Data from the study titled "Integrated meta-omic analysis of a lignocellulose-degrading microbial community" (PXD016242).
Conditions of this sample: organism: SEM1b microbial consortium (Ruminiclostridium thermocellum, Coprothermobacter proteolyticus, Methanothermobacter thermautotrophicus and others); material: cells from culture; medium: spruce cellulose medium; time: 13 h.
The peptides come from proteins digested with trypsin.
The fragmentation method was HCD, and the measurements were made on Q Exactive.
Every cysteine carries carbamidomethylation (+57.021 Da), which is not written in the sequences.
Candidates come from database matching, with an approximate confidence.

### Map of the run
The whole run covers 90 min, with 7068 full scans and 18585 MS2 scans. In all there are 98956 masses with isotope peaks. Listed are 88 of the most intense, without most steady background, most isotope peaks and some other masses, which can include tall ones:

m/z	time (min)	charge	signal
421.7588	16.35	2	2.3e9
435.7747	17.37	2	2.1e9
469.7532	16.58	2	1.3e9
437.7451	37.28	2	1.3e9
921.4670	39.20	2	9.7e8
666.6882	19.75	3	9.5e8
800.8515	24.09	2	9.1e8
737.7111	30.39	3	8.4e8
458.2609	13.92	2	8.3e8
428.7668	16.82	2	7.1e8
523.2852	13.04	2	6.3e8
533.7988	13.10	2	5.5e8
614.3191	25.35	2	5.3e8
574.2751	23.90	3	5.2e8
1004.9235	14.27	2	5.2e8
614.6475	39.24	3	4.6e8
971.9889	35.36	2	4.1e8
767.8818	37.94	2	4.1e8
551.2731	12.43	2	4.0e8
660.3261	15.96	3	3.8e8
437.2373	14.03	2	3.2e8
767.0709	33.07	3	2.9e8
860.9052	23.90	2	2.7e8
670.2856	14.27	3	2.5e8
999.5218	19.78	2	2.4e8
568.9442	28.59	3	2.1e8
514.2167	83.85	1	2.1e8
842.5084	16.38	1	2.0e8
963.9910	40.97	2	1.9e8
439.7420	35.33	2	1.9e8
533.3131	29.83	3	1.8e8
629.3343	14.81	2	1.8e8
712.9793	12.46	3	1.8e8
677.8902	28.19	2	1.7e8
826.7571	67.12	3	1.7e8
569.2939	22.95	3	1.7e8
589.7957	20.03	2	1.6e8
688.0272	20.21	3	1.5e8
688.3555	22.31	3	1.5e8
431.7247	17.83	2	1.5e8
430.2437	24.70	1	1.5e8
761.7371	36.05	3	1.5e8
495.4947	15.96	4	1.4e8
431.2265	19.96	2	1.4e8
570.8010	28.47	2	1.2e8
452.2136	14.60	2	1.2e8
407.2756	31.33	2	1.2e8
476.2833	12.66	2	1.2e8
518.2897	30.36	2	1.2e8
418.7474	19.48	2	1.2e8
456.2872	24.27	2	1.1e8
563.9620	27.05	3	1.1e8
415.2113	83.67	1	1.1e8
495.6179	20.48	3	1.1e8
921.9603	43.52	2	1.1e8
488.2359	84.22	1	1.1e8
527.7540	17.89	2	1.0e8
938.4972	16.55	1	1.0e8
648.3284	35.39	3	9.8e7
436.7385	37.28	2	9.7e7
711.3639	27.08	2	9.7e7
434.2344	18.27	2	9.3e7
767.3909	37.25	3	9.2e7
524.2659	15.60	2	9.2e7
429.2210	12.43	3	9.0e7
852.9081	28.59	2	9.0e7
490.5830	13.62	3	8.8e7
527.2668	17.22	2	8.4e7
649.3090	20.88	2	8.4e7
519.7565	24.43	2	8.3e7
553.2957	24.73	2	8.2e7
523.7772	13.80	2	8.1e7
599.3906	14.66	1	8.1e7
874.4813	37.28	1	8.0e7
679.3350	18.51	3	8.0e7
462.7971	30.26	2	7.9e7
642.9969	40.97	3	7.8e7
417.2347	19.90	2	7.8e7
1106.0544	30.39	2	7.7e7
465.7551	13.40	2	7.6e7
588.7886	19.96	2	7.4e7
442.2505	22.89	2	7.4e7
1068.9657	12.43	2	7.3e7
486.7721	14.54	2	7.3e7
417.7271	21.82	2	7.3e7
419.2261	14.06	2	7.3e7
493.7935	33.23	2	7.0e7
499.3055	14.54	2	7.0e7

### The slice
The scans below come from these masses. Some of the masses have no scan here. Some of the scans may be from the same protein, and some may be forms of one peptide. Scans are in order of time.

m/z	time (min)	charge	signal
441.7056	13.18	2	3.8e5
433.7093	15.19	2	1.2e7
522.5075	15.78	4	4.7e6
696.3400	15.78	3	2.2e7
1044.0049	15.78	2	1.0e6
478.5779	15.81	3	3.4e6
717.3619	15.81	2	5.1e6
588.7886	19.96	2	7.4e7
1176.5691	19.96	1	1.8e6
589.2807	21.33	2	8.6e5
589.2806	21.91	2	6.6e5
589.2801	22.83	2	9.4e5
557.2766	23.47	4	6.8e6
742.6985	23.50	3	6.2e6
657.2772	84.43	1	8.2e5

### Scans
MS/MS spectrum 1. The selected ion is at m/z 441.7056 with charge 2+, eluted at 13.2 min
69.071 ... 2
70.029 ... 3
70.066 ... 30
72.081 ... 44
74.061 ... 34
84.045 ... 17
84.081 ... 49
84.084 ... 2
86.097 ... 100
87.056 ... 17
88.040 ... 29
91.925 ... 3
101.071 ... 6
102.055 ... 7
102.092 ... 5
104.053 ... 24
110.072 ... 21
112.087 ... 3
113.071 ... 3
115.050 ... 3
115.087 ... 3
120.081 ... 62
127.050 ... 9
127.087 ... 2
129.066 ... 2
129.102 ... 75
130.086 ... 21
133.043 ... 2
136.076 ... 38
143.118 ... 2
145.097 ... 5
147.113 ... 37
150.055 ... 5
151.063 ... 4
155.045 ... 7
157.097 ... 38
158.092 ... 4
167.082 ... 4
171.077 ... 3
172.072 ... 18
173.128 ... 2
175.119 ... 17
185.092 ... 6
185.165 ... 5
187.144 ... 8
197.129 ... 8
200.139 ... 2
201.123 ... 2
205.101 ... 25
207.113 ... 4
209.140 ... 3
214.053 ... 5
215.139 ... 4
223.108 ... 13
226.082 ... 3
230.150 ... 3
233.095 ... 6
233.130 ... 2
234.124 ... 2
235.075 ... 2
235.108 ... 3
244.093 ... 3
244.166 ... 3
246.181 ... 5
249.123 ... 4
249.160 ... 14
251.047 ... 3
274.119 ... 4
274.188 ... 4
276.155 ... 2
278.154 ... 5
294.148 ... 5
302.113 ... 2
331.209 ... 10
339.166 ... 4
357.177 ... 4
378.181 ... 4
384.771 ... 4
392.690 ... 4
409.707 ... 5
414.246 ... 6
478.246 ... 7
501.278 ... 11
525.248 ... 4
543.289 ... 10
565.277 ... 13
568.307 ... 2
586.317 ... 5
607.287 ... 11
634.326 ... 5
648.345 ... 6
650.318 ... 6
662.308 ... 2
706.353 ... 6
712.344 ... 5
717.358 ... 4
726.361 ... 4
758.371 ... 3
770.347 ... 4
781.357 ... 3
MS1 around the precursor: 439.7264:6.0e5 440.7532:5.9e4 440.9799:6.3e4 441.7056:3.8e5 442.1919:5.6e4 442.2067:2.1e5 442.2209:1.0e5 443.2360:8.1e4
Likeliest peptide: TMENLM[Oxidation]K (90%)
Source protein: Rubrerythrin (Cthe_0860, A3DDR5, Acetivibrio thermocellus)
Peak labels:
  74.061 a1
  84.045 imm(E-H2O)
  84.081 imm(K-NH3)
  86.097 imm(L/I)
  87.056 imm(N)
  102.055 imm(E)
  104.053 imm(M)
  129.102 y1-H2O
  130.086 y1-NH3
  147.113 y1
  205.101 a2
  230.150 y2-CH4SO
  233.095 b2
  294.148 y2
  339.166 int(ENL-H2O)
  357.177 int(ENL)
  409.707 p-CH4SO++
  586.317 y5-CH4SO
  650.318 y5
  717.358 y6-CH4SO
  781.357 y6

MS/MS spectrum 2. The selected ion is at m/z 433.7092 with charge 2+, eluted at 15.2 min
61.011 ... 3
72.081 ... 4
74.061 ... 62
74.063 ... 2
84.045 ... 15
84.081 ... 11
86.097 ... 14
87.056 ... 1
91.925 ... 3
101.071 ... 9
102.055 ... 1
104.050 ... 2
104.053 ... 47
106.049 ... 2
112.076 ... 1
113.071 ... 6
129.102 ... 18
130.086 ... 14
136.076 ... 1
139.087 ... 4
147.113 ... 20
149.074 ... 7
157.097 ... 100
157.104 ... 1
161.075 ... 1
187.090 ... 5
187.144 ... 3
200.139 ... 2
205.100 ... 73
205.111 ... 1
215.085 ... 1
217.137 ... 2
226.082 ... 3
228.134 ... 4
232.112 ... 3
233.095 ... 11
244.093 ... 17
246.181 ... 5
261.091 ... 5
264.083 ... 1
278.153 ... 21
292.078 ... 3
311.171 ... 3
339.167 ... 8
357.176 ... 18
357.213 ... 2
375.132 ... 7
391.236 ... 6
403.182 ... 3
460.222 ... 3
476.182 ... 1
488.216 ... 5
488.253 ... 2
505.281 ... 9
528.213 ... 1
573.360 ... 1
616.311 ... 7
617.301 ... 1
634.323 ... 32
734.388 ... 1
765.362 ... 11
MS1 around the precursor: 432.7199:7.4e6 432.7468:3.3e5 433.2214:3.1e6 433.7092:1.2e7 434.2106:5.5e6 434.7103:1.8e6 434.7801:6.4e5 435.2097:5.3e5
Relative to scan 1, this peptide measures about 15.99 Da lighter. Shared peaks include scan 1's b2 and y1. Shifted by that mass: that scan's y2 to 278.153, y5 to 634.323, y6 to 765.362.
Likeliest peptide: TMENLMK (99%)
Source protein: Rubrerythrin (Cthe_0860, A3DDR5, Acetivibrio thermocellus)
Peak labels:
  74.061 a1
  84.045 imm(E-H2O)
  84.081 imm(K-NH3)
  86.097 imm(L/I)
  87.056 imm(N)
  102.055 imm(E)
  104.053 imm(M)
  129.102 y1-H2O
  130.086 y1-NH3
  147.113 y1
  200.139 int(NL-CO)
  205.100 a2
  215.085 b2-H2O
  226.082 int(EN-H2O)
  228.134 int(NL)
  233.095 b2
  244.093 int(EN)
  261.091 int(ME)
  278.153 y2
  339.167 int(ENL-H2O)
  357.176 int(ENL)
  375.132 int(MEN)
  391.236 y3
  476.182 b4
  488.216 int(MENL)
  488.253 y4-NH3
  505.281 y4
  616.311 y5-H2O
  617.301 y5-NH3
  634.323 y5
  765.362 y6

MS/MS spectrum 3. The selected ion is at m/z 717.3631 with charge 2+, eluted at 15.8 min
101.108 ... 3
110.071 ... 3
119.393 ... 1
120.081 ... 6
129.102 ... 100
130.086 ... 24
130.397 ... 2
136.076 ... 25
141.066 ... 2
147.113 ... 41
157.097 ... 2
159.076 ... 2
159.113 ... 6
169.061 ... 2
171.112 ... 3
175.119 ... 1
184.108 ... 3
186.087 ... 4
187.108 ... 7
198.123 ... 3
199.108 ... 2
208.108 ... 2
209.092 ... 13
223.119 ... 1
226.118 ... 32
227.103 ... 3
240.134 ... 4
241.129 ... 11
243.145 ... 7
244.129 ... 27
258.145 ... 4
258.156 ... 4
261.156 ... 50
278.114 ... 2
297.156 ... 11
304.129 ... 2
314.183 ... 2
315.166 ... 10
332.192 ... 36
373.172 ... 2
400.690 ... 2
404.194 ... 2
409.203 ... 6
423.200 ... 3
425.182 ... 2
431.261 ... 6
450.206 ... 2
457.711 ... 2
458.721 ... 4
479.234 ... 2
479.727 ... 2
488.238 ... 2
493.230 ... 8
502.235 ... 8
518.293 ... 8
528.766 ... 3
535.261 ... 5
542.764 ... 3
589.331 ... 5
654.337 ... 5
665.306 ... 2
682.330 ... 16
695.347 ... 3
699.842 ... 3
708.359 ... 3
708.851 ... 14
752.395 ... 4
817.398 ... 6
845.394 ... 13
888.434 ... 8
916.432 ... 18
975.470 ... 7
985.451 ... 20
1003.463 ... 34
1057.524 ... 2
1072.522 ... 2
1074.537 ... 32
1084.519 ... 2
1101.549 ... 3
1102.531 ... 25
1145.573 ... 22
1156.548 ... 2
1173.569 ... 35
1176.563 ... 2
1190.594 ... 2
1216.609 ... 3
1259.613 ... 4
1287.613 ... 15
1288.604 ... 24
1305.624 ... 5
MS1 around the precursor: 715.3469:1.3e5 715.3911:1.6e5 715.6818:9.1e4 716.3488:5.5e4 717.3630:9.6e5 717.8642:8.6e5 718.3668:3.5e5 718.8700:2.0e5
Likeliest peptide: TRYNFYASVANK (99%)
Source protein: Rubrerythrin (Cthe_0860, A3DDR5, Acetivibrio thermocellus)
Peak labels:
  101.108 imm(K)
  120.081 imm(F)
  129.102 y1-H2O
  130.086 y1-NH3
  136.076 imm(Y)
  141.066 int(AS-H2O)
  147.113 y1
  159.076 int(AS)
  159.113 int(SV-CO)
  171.112 int(VA)
  186.087 int(AN)
  187.108 int(SV)
  240.134 int(ASV-H2O)
  241.129 b2-NH3
  243.145 y2-H2O
  244.129 y2-NH3
  258.145 int(ASV)
  258.156 b2
  261.156 y2
  278.114 int(YN)
  314.183 y3-H2O
  315.166 y3-NH3
  332.192 y3
  404.194 b3-NH3
  423.200 b6++
  425.182 int(YNF)
  431.261 y4
  450.206 b7-NH3++
  458.721 b7++
  493.230 b8-H2O++
  502.235 b8++
  518.293 y5
  535.261 b4
  542.764 b9-H2O++
  589.331 y6
  654.337 a5
  665.306 b5-NH3
  682.330 b5
  708.359 p-H2O++
  708.851 p-NH3++
  752.395 y7
  817.398 a6
  845.394 b6
  888.434 a7
  916.432 b7
  975.470 a8
  985.451 b8-H2O
  1003.463 b8
  1074.537 a9
  1084.519 b9-H2O
  1102.531 b9
  1145.573 a10
  1156.548 b10-NH3
  1173.569 b10
  1176.563 y10
  1259.613 a11
  1287.613 b11

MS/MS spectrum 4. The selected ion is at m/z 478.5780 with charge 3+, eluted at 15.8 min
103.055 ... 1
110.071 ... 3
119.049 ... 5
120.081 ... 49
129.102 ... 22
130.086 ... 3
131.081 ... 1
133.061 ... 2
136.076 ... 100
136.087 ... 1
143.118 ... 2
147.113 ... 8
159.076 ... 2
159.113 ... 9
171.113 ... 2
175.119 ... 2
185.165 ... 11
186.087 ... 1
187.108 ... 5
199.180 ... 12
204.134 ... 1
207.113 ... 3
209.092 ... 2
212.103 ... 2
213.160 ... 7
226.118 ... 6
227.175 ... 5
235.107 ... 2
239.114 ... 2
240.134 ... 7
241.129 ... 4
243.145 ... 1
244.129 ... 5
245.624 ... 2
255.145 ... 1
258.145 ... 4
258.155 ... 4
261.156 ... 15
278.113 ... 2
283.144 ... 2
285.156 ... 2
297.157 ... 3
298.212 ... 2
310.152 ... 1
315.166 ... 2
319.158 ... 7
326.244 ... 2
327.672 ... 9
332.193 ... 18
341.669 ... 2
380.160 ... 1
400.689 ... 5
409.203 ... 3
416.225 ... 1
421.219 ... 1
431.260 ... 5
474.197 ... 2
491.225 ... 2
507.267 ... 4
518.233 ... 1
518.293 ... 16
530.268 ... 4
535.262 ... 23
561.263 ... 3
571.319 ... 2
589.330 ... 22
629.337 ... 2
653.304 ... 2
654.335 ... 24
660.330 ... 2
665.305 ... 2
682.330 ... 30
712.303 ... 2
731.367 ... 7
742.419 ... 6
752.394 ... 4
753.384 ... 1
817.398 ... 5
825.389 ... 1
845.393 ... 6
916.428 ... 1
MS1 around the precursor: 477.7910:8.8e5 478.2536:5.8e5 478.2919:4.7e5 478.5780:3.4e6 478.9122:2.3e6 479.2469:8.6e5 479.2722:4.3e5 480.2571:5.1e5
The same neutral mass as scan 3, at another charge and at about the same time. The peaks in common include that scan's b7, y1, y2, y3, y4, y5, y6 and y7.
Likeliest peptide: TRYNFYASVANK (99%)
Source protein: Rubrerythrin (Cthe_0860, A3DDR5, Acetivibrio thermocellus)
Peak labels:
  120.081 imm(F)
  129.102 y1-H2O
  130.086 y1-NH3
  131.081 y2++
  136.076 imm(Y)
  143.118 int(VA-CO)
  147.113 y1
  159.076 int(AS)
  159.113 int(SV-CO)
  171.113 int(VA)
  186.087 int(AN)
  187.108 int(SV)
  207.113 int(YA-CO)
  235.107 int(YA)
  240.134 int(ASV-H2O)
  241.129 b2-NH3
  243.145 y2-H2O
  244.129 y2-NH3
  258.145 int(ASV)
  258.155 b2
  261.156 y2
  278.113 int(YN)
  285.156 int(VAN)
  315.166 y3-NH3
  332.193 y3
  341.669 b5++
  421.219 b3
  431.260 y4
  507.267 a4
  518.233 b4-NH3
  518.293 y5
  535.262 b4
  571.319 y6-H2O
  589.330 y6
  654.335 a5
  665.305 b5-NH3
  682.330 b5
  752.394 y7
  817.398 a6
  845.393 b6
  916.428 b7

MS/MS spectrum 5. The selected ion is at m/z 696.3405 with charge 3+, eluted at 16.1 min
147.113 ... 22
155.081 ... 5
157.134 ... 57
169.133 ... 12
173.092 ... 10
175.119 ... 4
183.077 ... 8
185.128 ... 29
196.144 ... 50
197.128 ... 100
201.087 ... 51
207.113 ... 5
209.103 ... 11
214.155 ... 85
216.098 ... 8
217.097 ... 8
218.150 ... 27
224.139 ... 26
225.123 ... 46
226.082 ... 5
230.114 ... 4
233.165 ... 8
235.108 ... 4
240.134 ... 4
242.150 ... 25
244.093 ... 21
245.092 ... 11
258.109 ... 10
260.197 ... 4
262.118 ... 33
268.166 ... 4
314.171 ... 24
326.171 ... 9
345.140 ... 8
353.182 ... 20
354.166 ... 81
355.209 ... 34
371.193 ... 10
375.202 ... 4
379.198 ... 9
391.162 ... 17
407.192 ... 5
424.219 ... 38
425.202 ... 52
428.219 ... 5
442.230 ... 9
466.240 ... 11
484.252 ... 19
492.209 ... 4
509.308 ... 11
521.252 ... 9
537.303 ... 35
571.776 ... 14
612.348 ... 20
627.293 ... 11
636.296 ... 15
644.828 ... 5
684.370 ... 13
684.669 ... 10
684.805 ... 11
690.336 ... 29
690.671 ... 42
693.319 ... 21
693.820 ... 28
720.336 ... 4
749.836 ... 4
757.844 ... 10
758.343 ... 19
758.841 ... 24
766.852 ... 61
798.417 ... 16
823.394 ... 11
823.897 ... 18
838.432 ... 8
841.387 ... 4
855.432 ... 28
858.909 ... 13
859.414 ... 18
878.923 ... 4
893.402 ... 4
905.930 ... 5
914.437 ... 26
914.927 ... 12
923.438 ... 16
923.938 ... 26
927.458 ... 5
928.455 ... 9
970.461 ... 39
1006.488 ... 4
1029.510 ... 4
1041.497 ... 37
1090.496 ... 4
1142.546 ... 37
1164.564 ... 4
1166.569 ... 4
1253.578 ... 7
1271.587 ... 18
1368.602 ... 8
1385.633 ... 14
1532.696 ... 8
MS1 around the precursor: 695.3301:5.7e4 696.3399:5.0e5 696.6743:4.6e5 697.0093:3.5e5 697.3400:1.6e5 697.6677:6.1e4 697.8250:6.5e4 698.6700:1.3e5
Likeliest peptide: QIEAIFNETADNEKEHAK (99%)
Source protein: Rubrerythrin (Cthe_0860, A3DDR5, Acetivibrio thermocellus)
Peak labels:
  147.113 y1
  155.081 int(TA-H2O)
  157.134 int(AI-CO)
  173.092 int(TA)
  183.077 int(EA-H2O)
  185.128 int(AI)
  201.087 int(EA)
  209.103 int(HA)
  214.155 a2
  216.098 int(NE-CO)
  218.150 y2
  224.139 b2-H2O
  225.123 b2-NH3
  226.082 int(NE-H2O)
  242.150 b2
  244.093 int(NE)
  262.118 int(FN)
  314.171 int(IEA)
  345.140 int(NET)
  353.182 b3-H2O
  354.166 b3-NH3
  355.209 y3
  371.193 b3
  375.202 int(IFN)
  391.162 int(FNE)
  424.219 b4-H2O
  425.202 b4-NH3
  428.219 y7++
  442.230 b4
  466.240 y4-H2O
  484.252 y4
  492.209 int(FNET)
  521.252 y9++
  537.303 b5-H2O
  571.776 y10++
  612.348 y5
  627.293 y11-H2O++
  636.296 y11++
  684.370 b6-H2O
  684.805 y12-NH3++
  690.336 p-H2O+++
  690.671 p-NH3+++
  693.319 y12++
  693.820 y12++ M+1
  757.844 y13-H2O++
  758.343 y13-NH3++
  758.841 y13-NH3++ M+1
  766.852 y13++
  798.417 b7-H2O
  823.394 y14++
  823.897 y14++ M+1
  855.432 y7
  858.909 y15++
  859.414 y15++ M+1
  914.437 y16-H2O++
  914.927 y16-NH3++
  923.438 y16++
  923.938 y16++ M+1
  927.458 b8-H2O
  970.461 y8
  1041.497 y9
  1142.546 y10
  1253.578 y11-H2O
  1271.587 y11
  1368.602 y12-NH3
  1385.633 y12
  1532.696 y13

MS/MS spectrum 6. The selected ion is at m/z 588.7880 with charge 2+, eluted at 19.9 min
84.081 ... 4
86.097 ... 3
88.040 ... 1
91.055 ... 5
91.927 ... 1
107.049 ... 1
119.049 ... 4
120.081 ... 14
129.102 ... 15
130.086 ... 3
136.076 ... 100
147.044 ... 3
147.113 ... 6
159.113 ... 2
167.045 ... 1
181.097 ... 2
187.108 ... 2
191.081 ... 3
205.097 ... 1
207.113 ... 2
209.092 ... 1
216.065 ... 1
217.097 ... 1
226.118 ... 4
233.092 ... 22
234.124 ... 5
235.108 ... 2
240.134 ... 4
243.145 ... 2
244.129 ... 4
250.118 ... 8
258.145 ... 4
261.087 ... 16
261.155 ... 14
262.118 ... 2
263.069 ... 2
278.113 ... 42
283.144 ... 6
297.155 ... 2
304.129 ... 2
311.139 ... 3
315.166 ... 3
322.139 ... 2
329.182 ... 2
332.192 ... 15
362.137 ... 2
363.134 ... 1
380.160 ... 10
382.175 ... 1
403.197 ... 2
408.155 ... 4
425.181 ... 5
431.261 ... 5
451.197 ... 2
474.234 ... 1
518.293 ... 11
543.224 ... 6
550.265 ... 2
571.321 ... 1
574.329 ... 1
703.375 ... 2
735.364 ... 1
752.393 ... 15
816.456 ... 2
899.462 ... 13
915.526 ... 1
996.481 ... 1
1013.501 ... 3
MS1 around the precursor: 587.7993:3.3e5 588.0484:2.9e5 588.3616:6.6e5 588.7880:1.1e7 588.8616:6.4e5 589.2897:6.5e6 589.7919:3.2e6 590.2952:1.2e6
Against scan 3, this peptide measures about 257.15 Da lighter. The peaks in common include scan 3's y1, y2, y3, y4, y5 and y7. Moved by the same mass: scan 3's b4 to 278.113 (b2 here), b5 to 425.181 (b3 here).
Likeliest peptide: YNFYASVANK (99%)
Source protein: Rubrerythrin (Cthe_0860, A3DDR5, Acetivibrio thermocellus)
Peak labels:
  84.081 imm(K-NH3)
  120.081 imm(F)
  129.102 y1-H2O
  130.086 y1-NH3
  136.076 imm(Y)
  147.113 y1
  159.113 int(SV-CO)
  187.108 int(SV)
  207.113 int(YA-CO)
  234.124 int(NF-CO)
  235.108 int(YA)
  240.134 int(ASV-H2O)
  243.145 y2-H2O
  244.129 y2-NH3
  250.118 a2
  258.145 int(ASV)
  261.087 b2-NH3
  261.155 y2
  262.118 int(NF)
  278.113 b2
  283.144 int(FY-CO)
  304.129 int(YAS-H2O)
  311.139 int(FY)
  315.166 y3-NH3
  322.139 int(YAS)
  329.182 int(ASVA)
  332.192 y3
  382.175 int(FYA)
  408.155 b3-NH3
  425.181 b3
  431.261 y4
  518.293 y5
  571.321 y6-H2O
  735.364 y7-NH3
  752.393 y7
  899.462 y8
  996.481 y9-NH3
  1013.501 y9

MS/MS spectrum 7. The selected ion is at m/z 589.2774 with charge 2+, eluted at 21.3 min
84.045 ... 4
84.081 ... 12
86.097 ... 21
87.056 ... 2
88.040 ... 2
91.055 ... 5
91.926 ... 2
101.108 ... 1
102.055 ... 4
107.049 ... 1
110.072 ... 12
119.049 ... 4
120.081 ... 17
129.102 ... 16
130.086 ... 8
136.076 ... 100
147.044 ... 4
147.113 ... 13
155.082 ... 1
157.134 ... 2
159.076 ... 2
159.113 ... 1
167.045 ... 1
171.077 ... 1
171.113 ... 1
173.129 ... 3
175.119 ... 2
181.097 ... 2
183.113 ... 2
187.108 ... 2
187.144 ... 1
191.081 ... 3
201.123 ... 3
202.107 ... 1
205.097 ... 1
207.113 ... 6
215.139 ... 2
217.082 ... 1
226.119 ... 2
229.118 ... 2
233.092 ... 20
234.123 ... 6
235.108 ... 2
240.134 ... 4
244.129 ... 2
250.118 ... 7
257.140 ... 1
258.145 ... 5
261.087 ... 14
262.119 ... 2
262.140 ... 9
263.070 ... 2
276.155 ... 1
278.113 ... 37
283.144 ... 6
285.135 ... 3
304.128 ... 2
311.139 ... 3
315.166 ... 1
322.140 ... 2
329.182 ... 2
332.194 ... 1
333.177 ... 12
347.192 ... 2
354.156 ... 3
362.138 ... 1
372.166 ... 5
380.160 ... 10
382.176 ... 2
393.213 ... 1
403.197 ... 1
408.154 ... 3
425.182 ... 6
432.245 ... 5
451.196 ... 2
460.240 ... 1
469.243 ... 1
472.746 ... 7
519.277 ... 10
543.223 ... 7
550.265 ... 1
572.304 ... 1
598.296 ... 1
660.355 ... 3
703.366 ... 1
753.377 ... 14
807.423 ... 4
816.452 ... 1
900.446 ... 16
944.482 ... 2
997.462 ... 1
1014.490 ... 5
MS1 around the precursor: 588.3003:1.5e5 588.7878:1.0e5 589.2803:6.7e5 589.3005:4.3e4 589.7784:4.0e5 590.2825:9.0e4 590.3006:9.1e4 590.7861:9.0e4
Compared with scan 6, this peptide measures about 0.98 Da heavier. The peaks in common include scan 6's b2, b3 and y1. Shifted by that mass: scan 6's y2 to 262.140, y3 to 333.177, y4 to 432.245, y5 to 519.277, y7 to 753.377.
Likeliest peptide: YNFYASVAN[Deamidated]K (99%)
Source protein: Rubrerythrin (Cthe_0860, A3DDR5, Acetivibrio thermocellus)
Peak labels:
  84.081 imm(K-NH3)
  87.056 imm(N)
  101.108 imm(K)
  120.081 imm(F)
  129.102 y1-H2O
  130.086 y1-NH3
  136.076 imm(Y)
  147.113 y1
  159.076 int(AS)
  159.113 int(SV-CO)
  171.113 int(VA)
  187.108 int(SV)
  207.113 int(YA-CO)
  234.123 int(NF-CO)
  235.108 int(YA)
  240.134 int(ASV-H2O)
  244.129 y2-H2O
  250.118 a2
  258.145 int(ASV)
  261.087 b2-NH3
  262.119 int(NF)
  262.140 y2
  278.113 b2
  283.144 int(FY-CO)
  304.128 int(YAS-H2O)
  311.139 int(FY)
  315.166 y3-H2O
  322.140 int(YAS)
  329.182 int(ASVA)
  333.177 y3
  382.176 int(FYA)
  408.154 b3-NH3
  425.182 b3
  432.245 y4
  519.277 y5
  572.304 y6-H2O
  753.377 y7
  900.446 y8
  997.462 y9-NH3
  1014.490 y9

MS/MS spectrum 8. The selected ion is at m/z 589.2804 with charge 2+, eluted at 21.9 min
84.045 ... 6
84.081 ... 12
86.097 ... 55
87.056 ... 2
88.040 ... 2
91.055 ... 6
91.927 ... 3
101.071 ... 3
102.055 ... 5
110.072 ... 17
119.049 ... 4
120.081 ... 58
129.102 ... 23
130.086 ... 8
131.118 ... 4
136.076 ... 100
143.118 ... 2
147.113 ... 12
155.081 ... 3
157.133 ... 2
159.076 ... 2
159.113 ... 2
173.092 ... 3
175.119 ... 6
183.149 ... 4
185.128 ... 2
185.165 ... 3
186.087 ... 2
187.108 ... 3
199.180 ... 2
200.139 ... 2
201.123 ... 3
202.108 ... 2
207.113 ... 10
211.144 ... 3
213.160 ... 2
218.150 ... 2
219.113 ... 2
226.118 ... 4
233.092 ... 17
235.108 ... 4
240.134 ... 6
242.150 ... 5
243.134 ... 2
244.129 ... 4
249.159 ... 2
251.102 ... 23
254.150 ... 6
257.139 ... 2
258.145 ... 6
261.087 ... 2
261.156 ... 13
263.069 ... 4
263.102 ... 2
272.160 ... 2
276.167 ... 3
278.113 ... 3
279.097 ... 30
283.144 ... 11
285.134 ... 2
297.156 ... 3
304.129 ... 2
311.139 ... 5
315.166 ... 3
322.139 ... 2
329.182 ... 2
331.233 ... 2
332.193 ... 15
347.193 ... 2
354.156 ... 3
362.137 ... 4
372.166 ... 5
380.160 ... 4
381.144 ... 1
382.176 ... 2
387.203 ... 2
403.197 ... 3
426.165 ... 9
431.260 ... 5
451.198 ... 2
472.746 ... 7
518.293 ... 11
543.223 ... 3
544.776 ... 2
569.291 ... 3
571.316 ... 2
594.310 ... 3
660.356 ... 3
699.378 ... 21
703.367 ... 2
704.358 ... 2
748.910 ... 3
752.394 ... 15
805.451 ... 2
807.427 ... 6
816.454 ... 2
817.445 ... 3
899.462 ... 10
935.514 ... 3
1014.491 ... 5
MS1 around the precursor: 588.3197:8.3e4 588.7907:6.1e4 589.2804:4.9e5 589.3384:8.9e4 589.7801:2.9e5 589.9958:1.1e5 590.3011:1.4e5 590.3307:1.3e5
Relative to scan 6, the neutral mass is about 0.98 Da heavier. Shared peaks include that scan's y1, y2, y3, y4, y5, y7 and y8. Shifted by that mass: that scan's b2 to 279.097, b3 to 426.165, y9 to 1014.491.
Likeliest peptide: YN[Deamidated]FYASVANK (99%)
Source protein: Rubrerythrin (Cthe_0860, A3DDR5, Acetivibrio thermocellus)
Peak labels:
  84.081 imm(K-NH3)
  87.056 imm(N)
  120.081 imm(F)
  129.102 y1-H2O
  130.086 y1-NH3
  136.076 imm(Y)
  147.113 y1
  159.076 int(AS)
  159.113 int(SV-CO)
  186.087 int(AN)
  187.108 int(SV)
  207.113 int(YA-CO)
  235.108 int(YA)
  240.134 int(ASV-H2O)
  244.129 y2-NH3
  251.102 a2
  258.145 int(ASV)
  261.087 b2-H2O
  261.156 y2
  263.102 int(N[Deamidated]F)
  279.097 b2
  283.144 int(FY-CO)
  304.129 int(YAS-H2O)
  311.139 int(FY)
  315.166 y3-NH3
  322.139 int(YAS)
  329.182 int(ASVA)
  332.193 y3
  382.176 int(FYA)
  426.165 b3
  431.260 y4
  518.293 y5
  571.316 y6-H2O
  752.394 y7
  899.462 y8
  1014.491 y9

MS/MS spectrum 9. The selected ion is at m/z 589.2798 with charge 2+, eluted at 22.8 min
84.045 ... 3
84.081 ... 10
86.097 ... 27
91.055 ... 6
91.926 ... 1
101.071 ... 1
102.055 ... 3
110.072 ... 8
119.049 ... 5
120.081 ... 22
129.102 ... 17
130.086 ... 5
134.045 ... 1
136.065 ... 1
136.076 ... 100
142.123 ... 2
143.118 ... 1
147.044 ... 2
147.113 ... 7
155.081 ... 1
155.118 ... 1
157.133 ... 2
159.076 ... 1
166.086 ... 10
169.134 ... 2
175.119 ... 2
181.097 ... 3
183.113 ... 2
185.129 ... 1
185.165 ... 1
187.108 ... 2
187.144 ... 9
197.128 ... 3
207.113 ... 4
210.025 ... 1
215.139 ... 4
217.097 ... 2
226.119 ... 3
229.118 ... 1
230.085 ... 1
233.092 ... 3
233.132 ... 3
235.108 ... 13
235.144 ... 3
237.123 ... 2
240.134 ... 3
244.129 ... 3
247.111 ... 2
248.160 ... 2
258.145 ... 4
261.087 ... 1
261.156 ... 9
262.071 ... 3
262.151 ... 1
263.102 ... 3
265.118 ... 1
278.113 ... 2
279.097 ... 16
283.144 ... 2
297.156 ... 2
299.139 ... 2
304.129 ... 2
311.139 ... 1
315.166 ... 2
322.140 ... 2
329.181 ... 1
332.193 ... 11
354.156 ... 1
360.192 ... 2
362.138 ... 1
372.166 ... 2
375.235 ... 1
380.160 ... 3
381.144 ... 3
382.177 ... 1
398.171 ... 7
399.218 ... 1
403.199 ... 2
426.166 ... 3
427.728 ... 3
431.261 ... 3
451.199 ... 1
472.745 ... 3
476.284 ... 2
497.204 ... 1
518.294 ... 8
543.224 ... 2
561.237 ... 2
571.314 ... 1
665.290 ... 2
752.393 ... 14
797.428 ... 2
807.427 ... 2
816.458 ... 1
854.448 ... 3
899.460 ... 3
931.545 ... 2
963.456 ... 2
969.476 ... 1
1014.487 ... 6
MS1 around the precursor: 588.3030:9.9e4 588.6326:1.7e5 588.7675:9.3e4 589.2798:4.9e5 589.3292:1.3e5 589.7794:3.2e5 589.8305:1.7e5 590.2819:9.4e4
The same precursor as scan 8. The peaks in common include scan 8's y1, y2, y3, y4, y5, y7, y8 and y9.
Likeliest peptide: YN[Deamidated]FYASVANK (99%)
Source protein: Rubrerythrin (Cthe_0860, A3DDR5, Acetivibrio thermocellus)
Peak labels:
  84.081 imm(K-NH3)
  120.081 imm(F)
  129.102 y1-H2O
  130.086 y1-NH3
  136.076 imm(Y)
  147.113 y1
  159.076 int(AS)
  187.108 int(SV)
  207.113 int(YA-CO)
  235.108 int(YA)
  240.134 int(ASV-H2O)
  244.129 y2-NH3
  258.145 int(ASV)
  261.087 b2-H2O
  261.156 y2
  262.071 b2-NH3
  263.102 int(N[Deamidated]F)
  279.097 b2
  283.144 int(FY-CO)
  304.129 int(YAS-H2O)
  311.139 int(FY)
  315.166 y3-NH3
  322.140 int(YAS)
  329.181 int(ASVA)
  332.193 y3
  382.177 int(FYA)
  398.171 a3
  426.166 b3
  431.261 y4
  497.204 int(N[Deamidated]FYA)
  518.294 y5
  571.314 y6-H2O
  752.393 y7
  899.460 y8
  1014.487 y9

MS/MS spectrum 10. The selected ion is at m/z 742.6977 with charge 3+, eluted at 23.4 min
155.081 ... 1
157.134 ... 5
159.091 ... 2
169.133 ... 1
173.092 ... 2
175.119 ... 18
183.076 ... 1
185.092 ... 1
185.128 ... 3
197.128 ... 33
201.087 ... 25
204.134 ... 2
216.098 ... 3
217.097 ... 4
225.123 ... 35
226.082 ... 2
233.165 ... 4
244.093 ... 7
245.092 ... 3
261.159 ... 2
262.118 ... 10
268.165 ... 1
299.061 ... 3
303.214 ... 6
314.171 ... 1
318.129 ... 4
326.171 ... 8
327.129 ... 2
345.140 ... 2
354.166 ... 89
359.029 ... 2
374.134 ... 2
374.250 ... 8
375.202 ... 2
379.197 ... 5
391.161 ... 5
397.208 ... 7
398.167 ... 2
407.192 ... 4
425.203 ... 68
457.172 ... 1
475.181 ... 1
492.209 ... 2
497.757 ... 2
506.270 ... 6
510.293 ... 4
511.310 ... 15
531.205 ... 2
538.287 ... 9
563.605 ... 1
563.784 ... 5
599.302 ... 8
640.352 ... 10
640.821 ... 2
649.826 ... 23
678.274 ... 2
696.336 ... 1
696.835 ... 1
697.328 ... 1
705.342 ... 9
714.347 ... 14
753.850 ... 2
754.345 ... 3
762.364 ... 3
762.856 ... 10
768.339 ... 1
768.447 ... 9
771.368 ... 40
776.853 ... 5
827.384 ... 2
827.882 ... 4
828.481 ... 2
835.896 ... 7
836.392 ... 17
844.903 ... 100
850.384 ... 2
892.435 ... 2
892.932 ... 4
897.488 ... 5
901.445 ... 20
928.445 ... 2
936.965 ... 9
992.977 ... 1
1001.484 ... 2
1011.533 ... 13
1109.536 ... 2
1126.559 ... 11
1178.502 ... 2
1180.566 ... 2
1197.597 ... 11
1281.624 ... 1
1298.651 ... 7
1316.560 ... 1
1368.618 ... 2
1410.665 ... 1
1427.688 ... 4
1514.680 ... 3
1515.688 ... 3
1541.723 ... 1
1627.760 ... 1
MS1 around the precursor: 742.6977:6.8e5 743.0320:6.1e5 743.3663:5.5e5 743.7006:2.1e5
Likeliest peptide: [Gln->pyro-Glu]-QIEAIFNETADNEKEHAKR (99%)
Source protein: Rubrerythrin (Cthe_0860, A3DDR5, Acetivibrio thermocellus)
Peak labels:
  155.081 int(TA-H2O)
  157.134 int(AI-CO)
  173.092 int(TA)
  175.119 y1
  183.076 int(EA-H2O)
  185.128 int(AI)
  197.128 a2
  201.087 int(EA)
  216.098 int(NE-CO)
  225.123 b2
  226.082 int(NE-H2O)
  233.165 int(IF-CO)
  244.093 int(NE)
  261.159 int(IF)
  262.118 int(FN)
  303.214 y2
  314.171 int(IEA)
  326.171 a3
  327.129 int(NET-H2O)
  345.140 int(NET)
  354.166 b3
  374.250 y3
  375.202 int(IFN)
  391.161 int(FNE)
  397.208 a4
  407.192 b4-H2O
  425.203 b4
  492.209 int(FNET)
  497.757 y8-NH3++
  506.270 y8++
  510.293 a5
  511.310 y4
  538.287 b5
  563.784 y9++
  599.302 y10++
  640.352 y5
  640.821 y11-H2O++
  649.826 y11++
  705.342 y12-H2O++
  714.347 y12++
  762.364 y13-H2O++
  762.856 y13-NH3++
  768.447 y6
  771.368 y13++
  835.896 y14-H2O++
  836.392 y14-NH3++
  844.903 y14++
  892.435 y15-H2O++
  892.932 y15-NH3++
  897.488 y7
  901.445 y15++
  928.445 b8
  936.965 y16++
  992.977 y17-NH3++
  1001.484 y17++
  1011.533 y8
  1109.536 y9-NH3
  1126.559 y9
  1180.566 y10-NH3
  1197.597 y10
  1281.624 y11-NH3
  1298.651 y11
  1410.665 y12-NH3
  1427.688 y12
  1541.723 y13

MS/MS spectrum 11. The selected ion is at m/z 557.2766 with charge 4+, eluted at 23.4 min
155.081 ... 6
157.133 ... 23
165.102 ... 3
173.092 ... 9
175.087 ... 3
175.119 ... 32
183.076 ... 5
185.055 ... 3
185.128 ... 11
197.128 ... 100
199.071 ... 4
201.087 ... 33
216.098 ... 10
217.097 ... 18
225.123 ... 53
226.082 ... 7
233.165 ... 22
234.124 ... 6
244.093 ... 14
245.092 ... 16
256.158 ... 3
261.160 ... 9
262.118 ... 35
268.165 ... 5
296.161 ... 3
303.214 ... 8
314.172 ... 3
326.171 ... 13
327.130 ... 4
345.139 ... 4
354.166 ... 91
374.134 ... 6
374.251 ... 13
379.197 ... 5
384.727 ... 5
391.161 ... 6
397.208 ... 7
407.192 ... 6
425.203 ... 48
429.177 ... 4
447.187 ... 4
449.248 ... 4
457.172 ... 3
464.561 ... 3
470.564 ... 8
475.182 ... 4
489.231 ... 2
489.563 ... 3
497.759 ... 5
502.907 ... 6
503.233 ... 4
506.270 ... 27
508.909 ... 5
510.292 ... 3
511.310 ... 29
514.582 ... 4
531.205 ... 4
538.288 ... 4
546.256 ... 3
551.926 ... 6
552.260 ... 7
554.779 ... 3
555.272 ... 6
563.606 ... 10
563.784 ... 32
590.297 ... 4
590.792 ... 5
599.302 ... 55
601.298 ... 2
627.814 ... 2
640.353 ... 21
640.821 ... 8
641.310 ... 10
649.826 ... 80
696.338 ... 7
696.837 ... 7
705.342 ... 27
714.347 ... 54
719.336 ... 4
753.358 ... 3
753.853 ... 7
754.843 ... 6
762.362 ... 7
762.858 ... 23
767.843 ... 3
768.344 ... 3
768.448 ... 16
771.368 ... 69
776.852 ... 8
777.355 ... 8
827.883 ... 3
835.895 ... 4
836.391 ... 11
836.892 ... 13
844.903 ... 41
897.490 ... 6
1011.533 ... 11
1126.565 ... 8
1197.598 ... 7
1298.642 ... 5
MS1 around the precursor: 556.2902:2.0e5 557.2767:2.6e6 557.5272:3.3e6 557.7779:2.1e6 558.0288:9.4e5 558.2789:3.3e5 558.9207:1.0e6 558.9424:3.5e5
The same neutral mass as scan 10, in a different charge state and at about the same time. Recurring here: scan 10's y9++, y10, y10++, y11, y11++, y12++, y13++ and y14++.
Likeliest peptide: [Gln->pyro-Glu]-QIEAIFNETADNEKEHAKR (99%)
Source protein: Rubrerythrin (Cthe_0860, A3DDR5, Acetivibrio thermocellus)
Peak labels:
  155.081 int(TA-H2O)
  157.133 int(AI-CO)
  173.092 int(TA)
  175.119 y1
  183.076 int(EA-H2O)
  185.128 int(AI)
  197.128 a2
  201.087 int(EA)
  216.098 int(NE-CO)
  225.123 b2
  226.082 int(NE-H2O)
  233.165 int(IF-CO)
  234.124 int(FN-CO)
  244.093 int(NE)
  256.158 y4++
  261.160 int(IF)
  262.118 int(FN)
  296.161 int(IEA-H2O)
  303.214 y2
  314.172 int(IEA)
  326.171 a3
  327.130 int(NET-H2O)
  345.139 int(NET)
  354.166 b3
  374.251 y3
  384.727 y6++
  391.161 int(FNE)
  397.208 a4
  407.192 b4-H2O
  425.203 b4
  449.248 y7++
  497.759 y8-NH3++
  506.270 y8++
  510.292 a5
  511.310 y4
  514.582 y13+++
  538.288 b5
  554.779 y9-H2O++
  555.272 y9-NH3++
  563.606 y14+++
  563.784 y9++
  590.297 y10-H2O++
  590.792 y10-NH3++
  599.302 y10++
  601.298 y15+++
  640.353 y5
  640.821 y11-H2O++
  641.310 y11-NH3++
  649.826 y11++
  705.342 y12-H2O++
  714.347 y12++
  762.362 y13-H2O++
  762.858 y13-NH3++
  768.448 y6
  771.368 y13++
  835.895 y14-H2O++
  836.391 y14-NH3++
  836.892 y14-NH3++ M+1
  844.903 y14++
  897.490 y7
  1011.533 y8
  1126.565 y9
  1197.598 y10
  1298.642 y11

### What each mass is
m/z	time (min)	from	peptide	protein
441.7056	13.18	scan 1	TMENLM[Oxidation]K	Rubrerythrin (A3DDR5)
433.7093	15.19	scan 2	TMENLMK	Rubrerythrin (A3DDR5)
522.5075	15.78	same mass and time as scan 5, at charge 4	QIEAIFNETADNEKEHAK	Rubrerythrin (A3DDR5)
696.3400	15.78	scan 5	QIEAIFNETADNEKEHAK	Rubrerythrin (A3DDR5)
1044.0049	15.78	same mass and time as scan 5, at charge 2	QIEAIFNETADNEKEHAK	Rubrerythrin (A3DDR5)
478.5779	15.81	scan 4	TRYNFYASVANK	Rubrerythrin (A3DDR5)
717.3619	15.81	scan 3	TRYNFYASVANK	Rubrerythrin (A3DDR5)
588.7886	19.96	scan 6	YNFYASVANK	Rubrerythrin (A3DDR5)
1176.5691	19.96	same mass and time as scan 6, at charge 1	YNFYASVANK	Rubrerythrin (A3DDR5)
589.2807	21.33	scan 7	YNFYASVAN[Deamidated]K	Rubrerythrin (A3DDR5)
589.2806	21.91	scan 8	YN[Deamidated]FYASVANK	Rubrerythrin (A3DDR5)
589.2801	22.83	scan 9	YN[Deamidated]FYASVANK	Rubrerythrin (A3DDR5)
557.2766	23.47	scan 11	[Gln->pyro-Glu]-QIEAIFNETADNEKEHAKR	Rubrerythrin (A3DDR5)
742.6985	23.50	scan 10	[Gln->pyro-Glu]-QIEAIFNETADNEKEHAKR	Rubrerythrin (A3DDR5)
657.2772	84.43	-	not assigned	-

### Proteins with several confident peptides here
- Scans 1, 2, 3, 4, 5, 6, 7, 8, 9, 10 and 11: 5 peptides of Rubrerythrin (Cthe_0860, A3DDR5, Acetivibrio thermocellus). These scans cover residues 9-15, 25-36 and 41-59 of its 197 residues.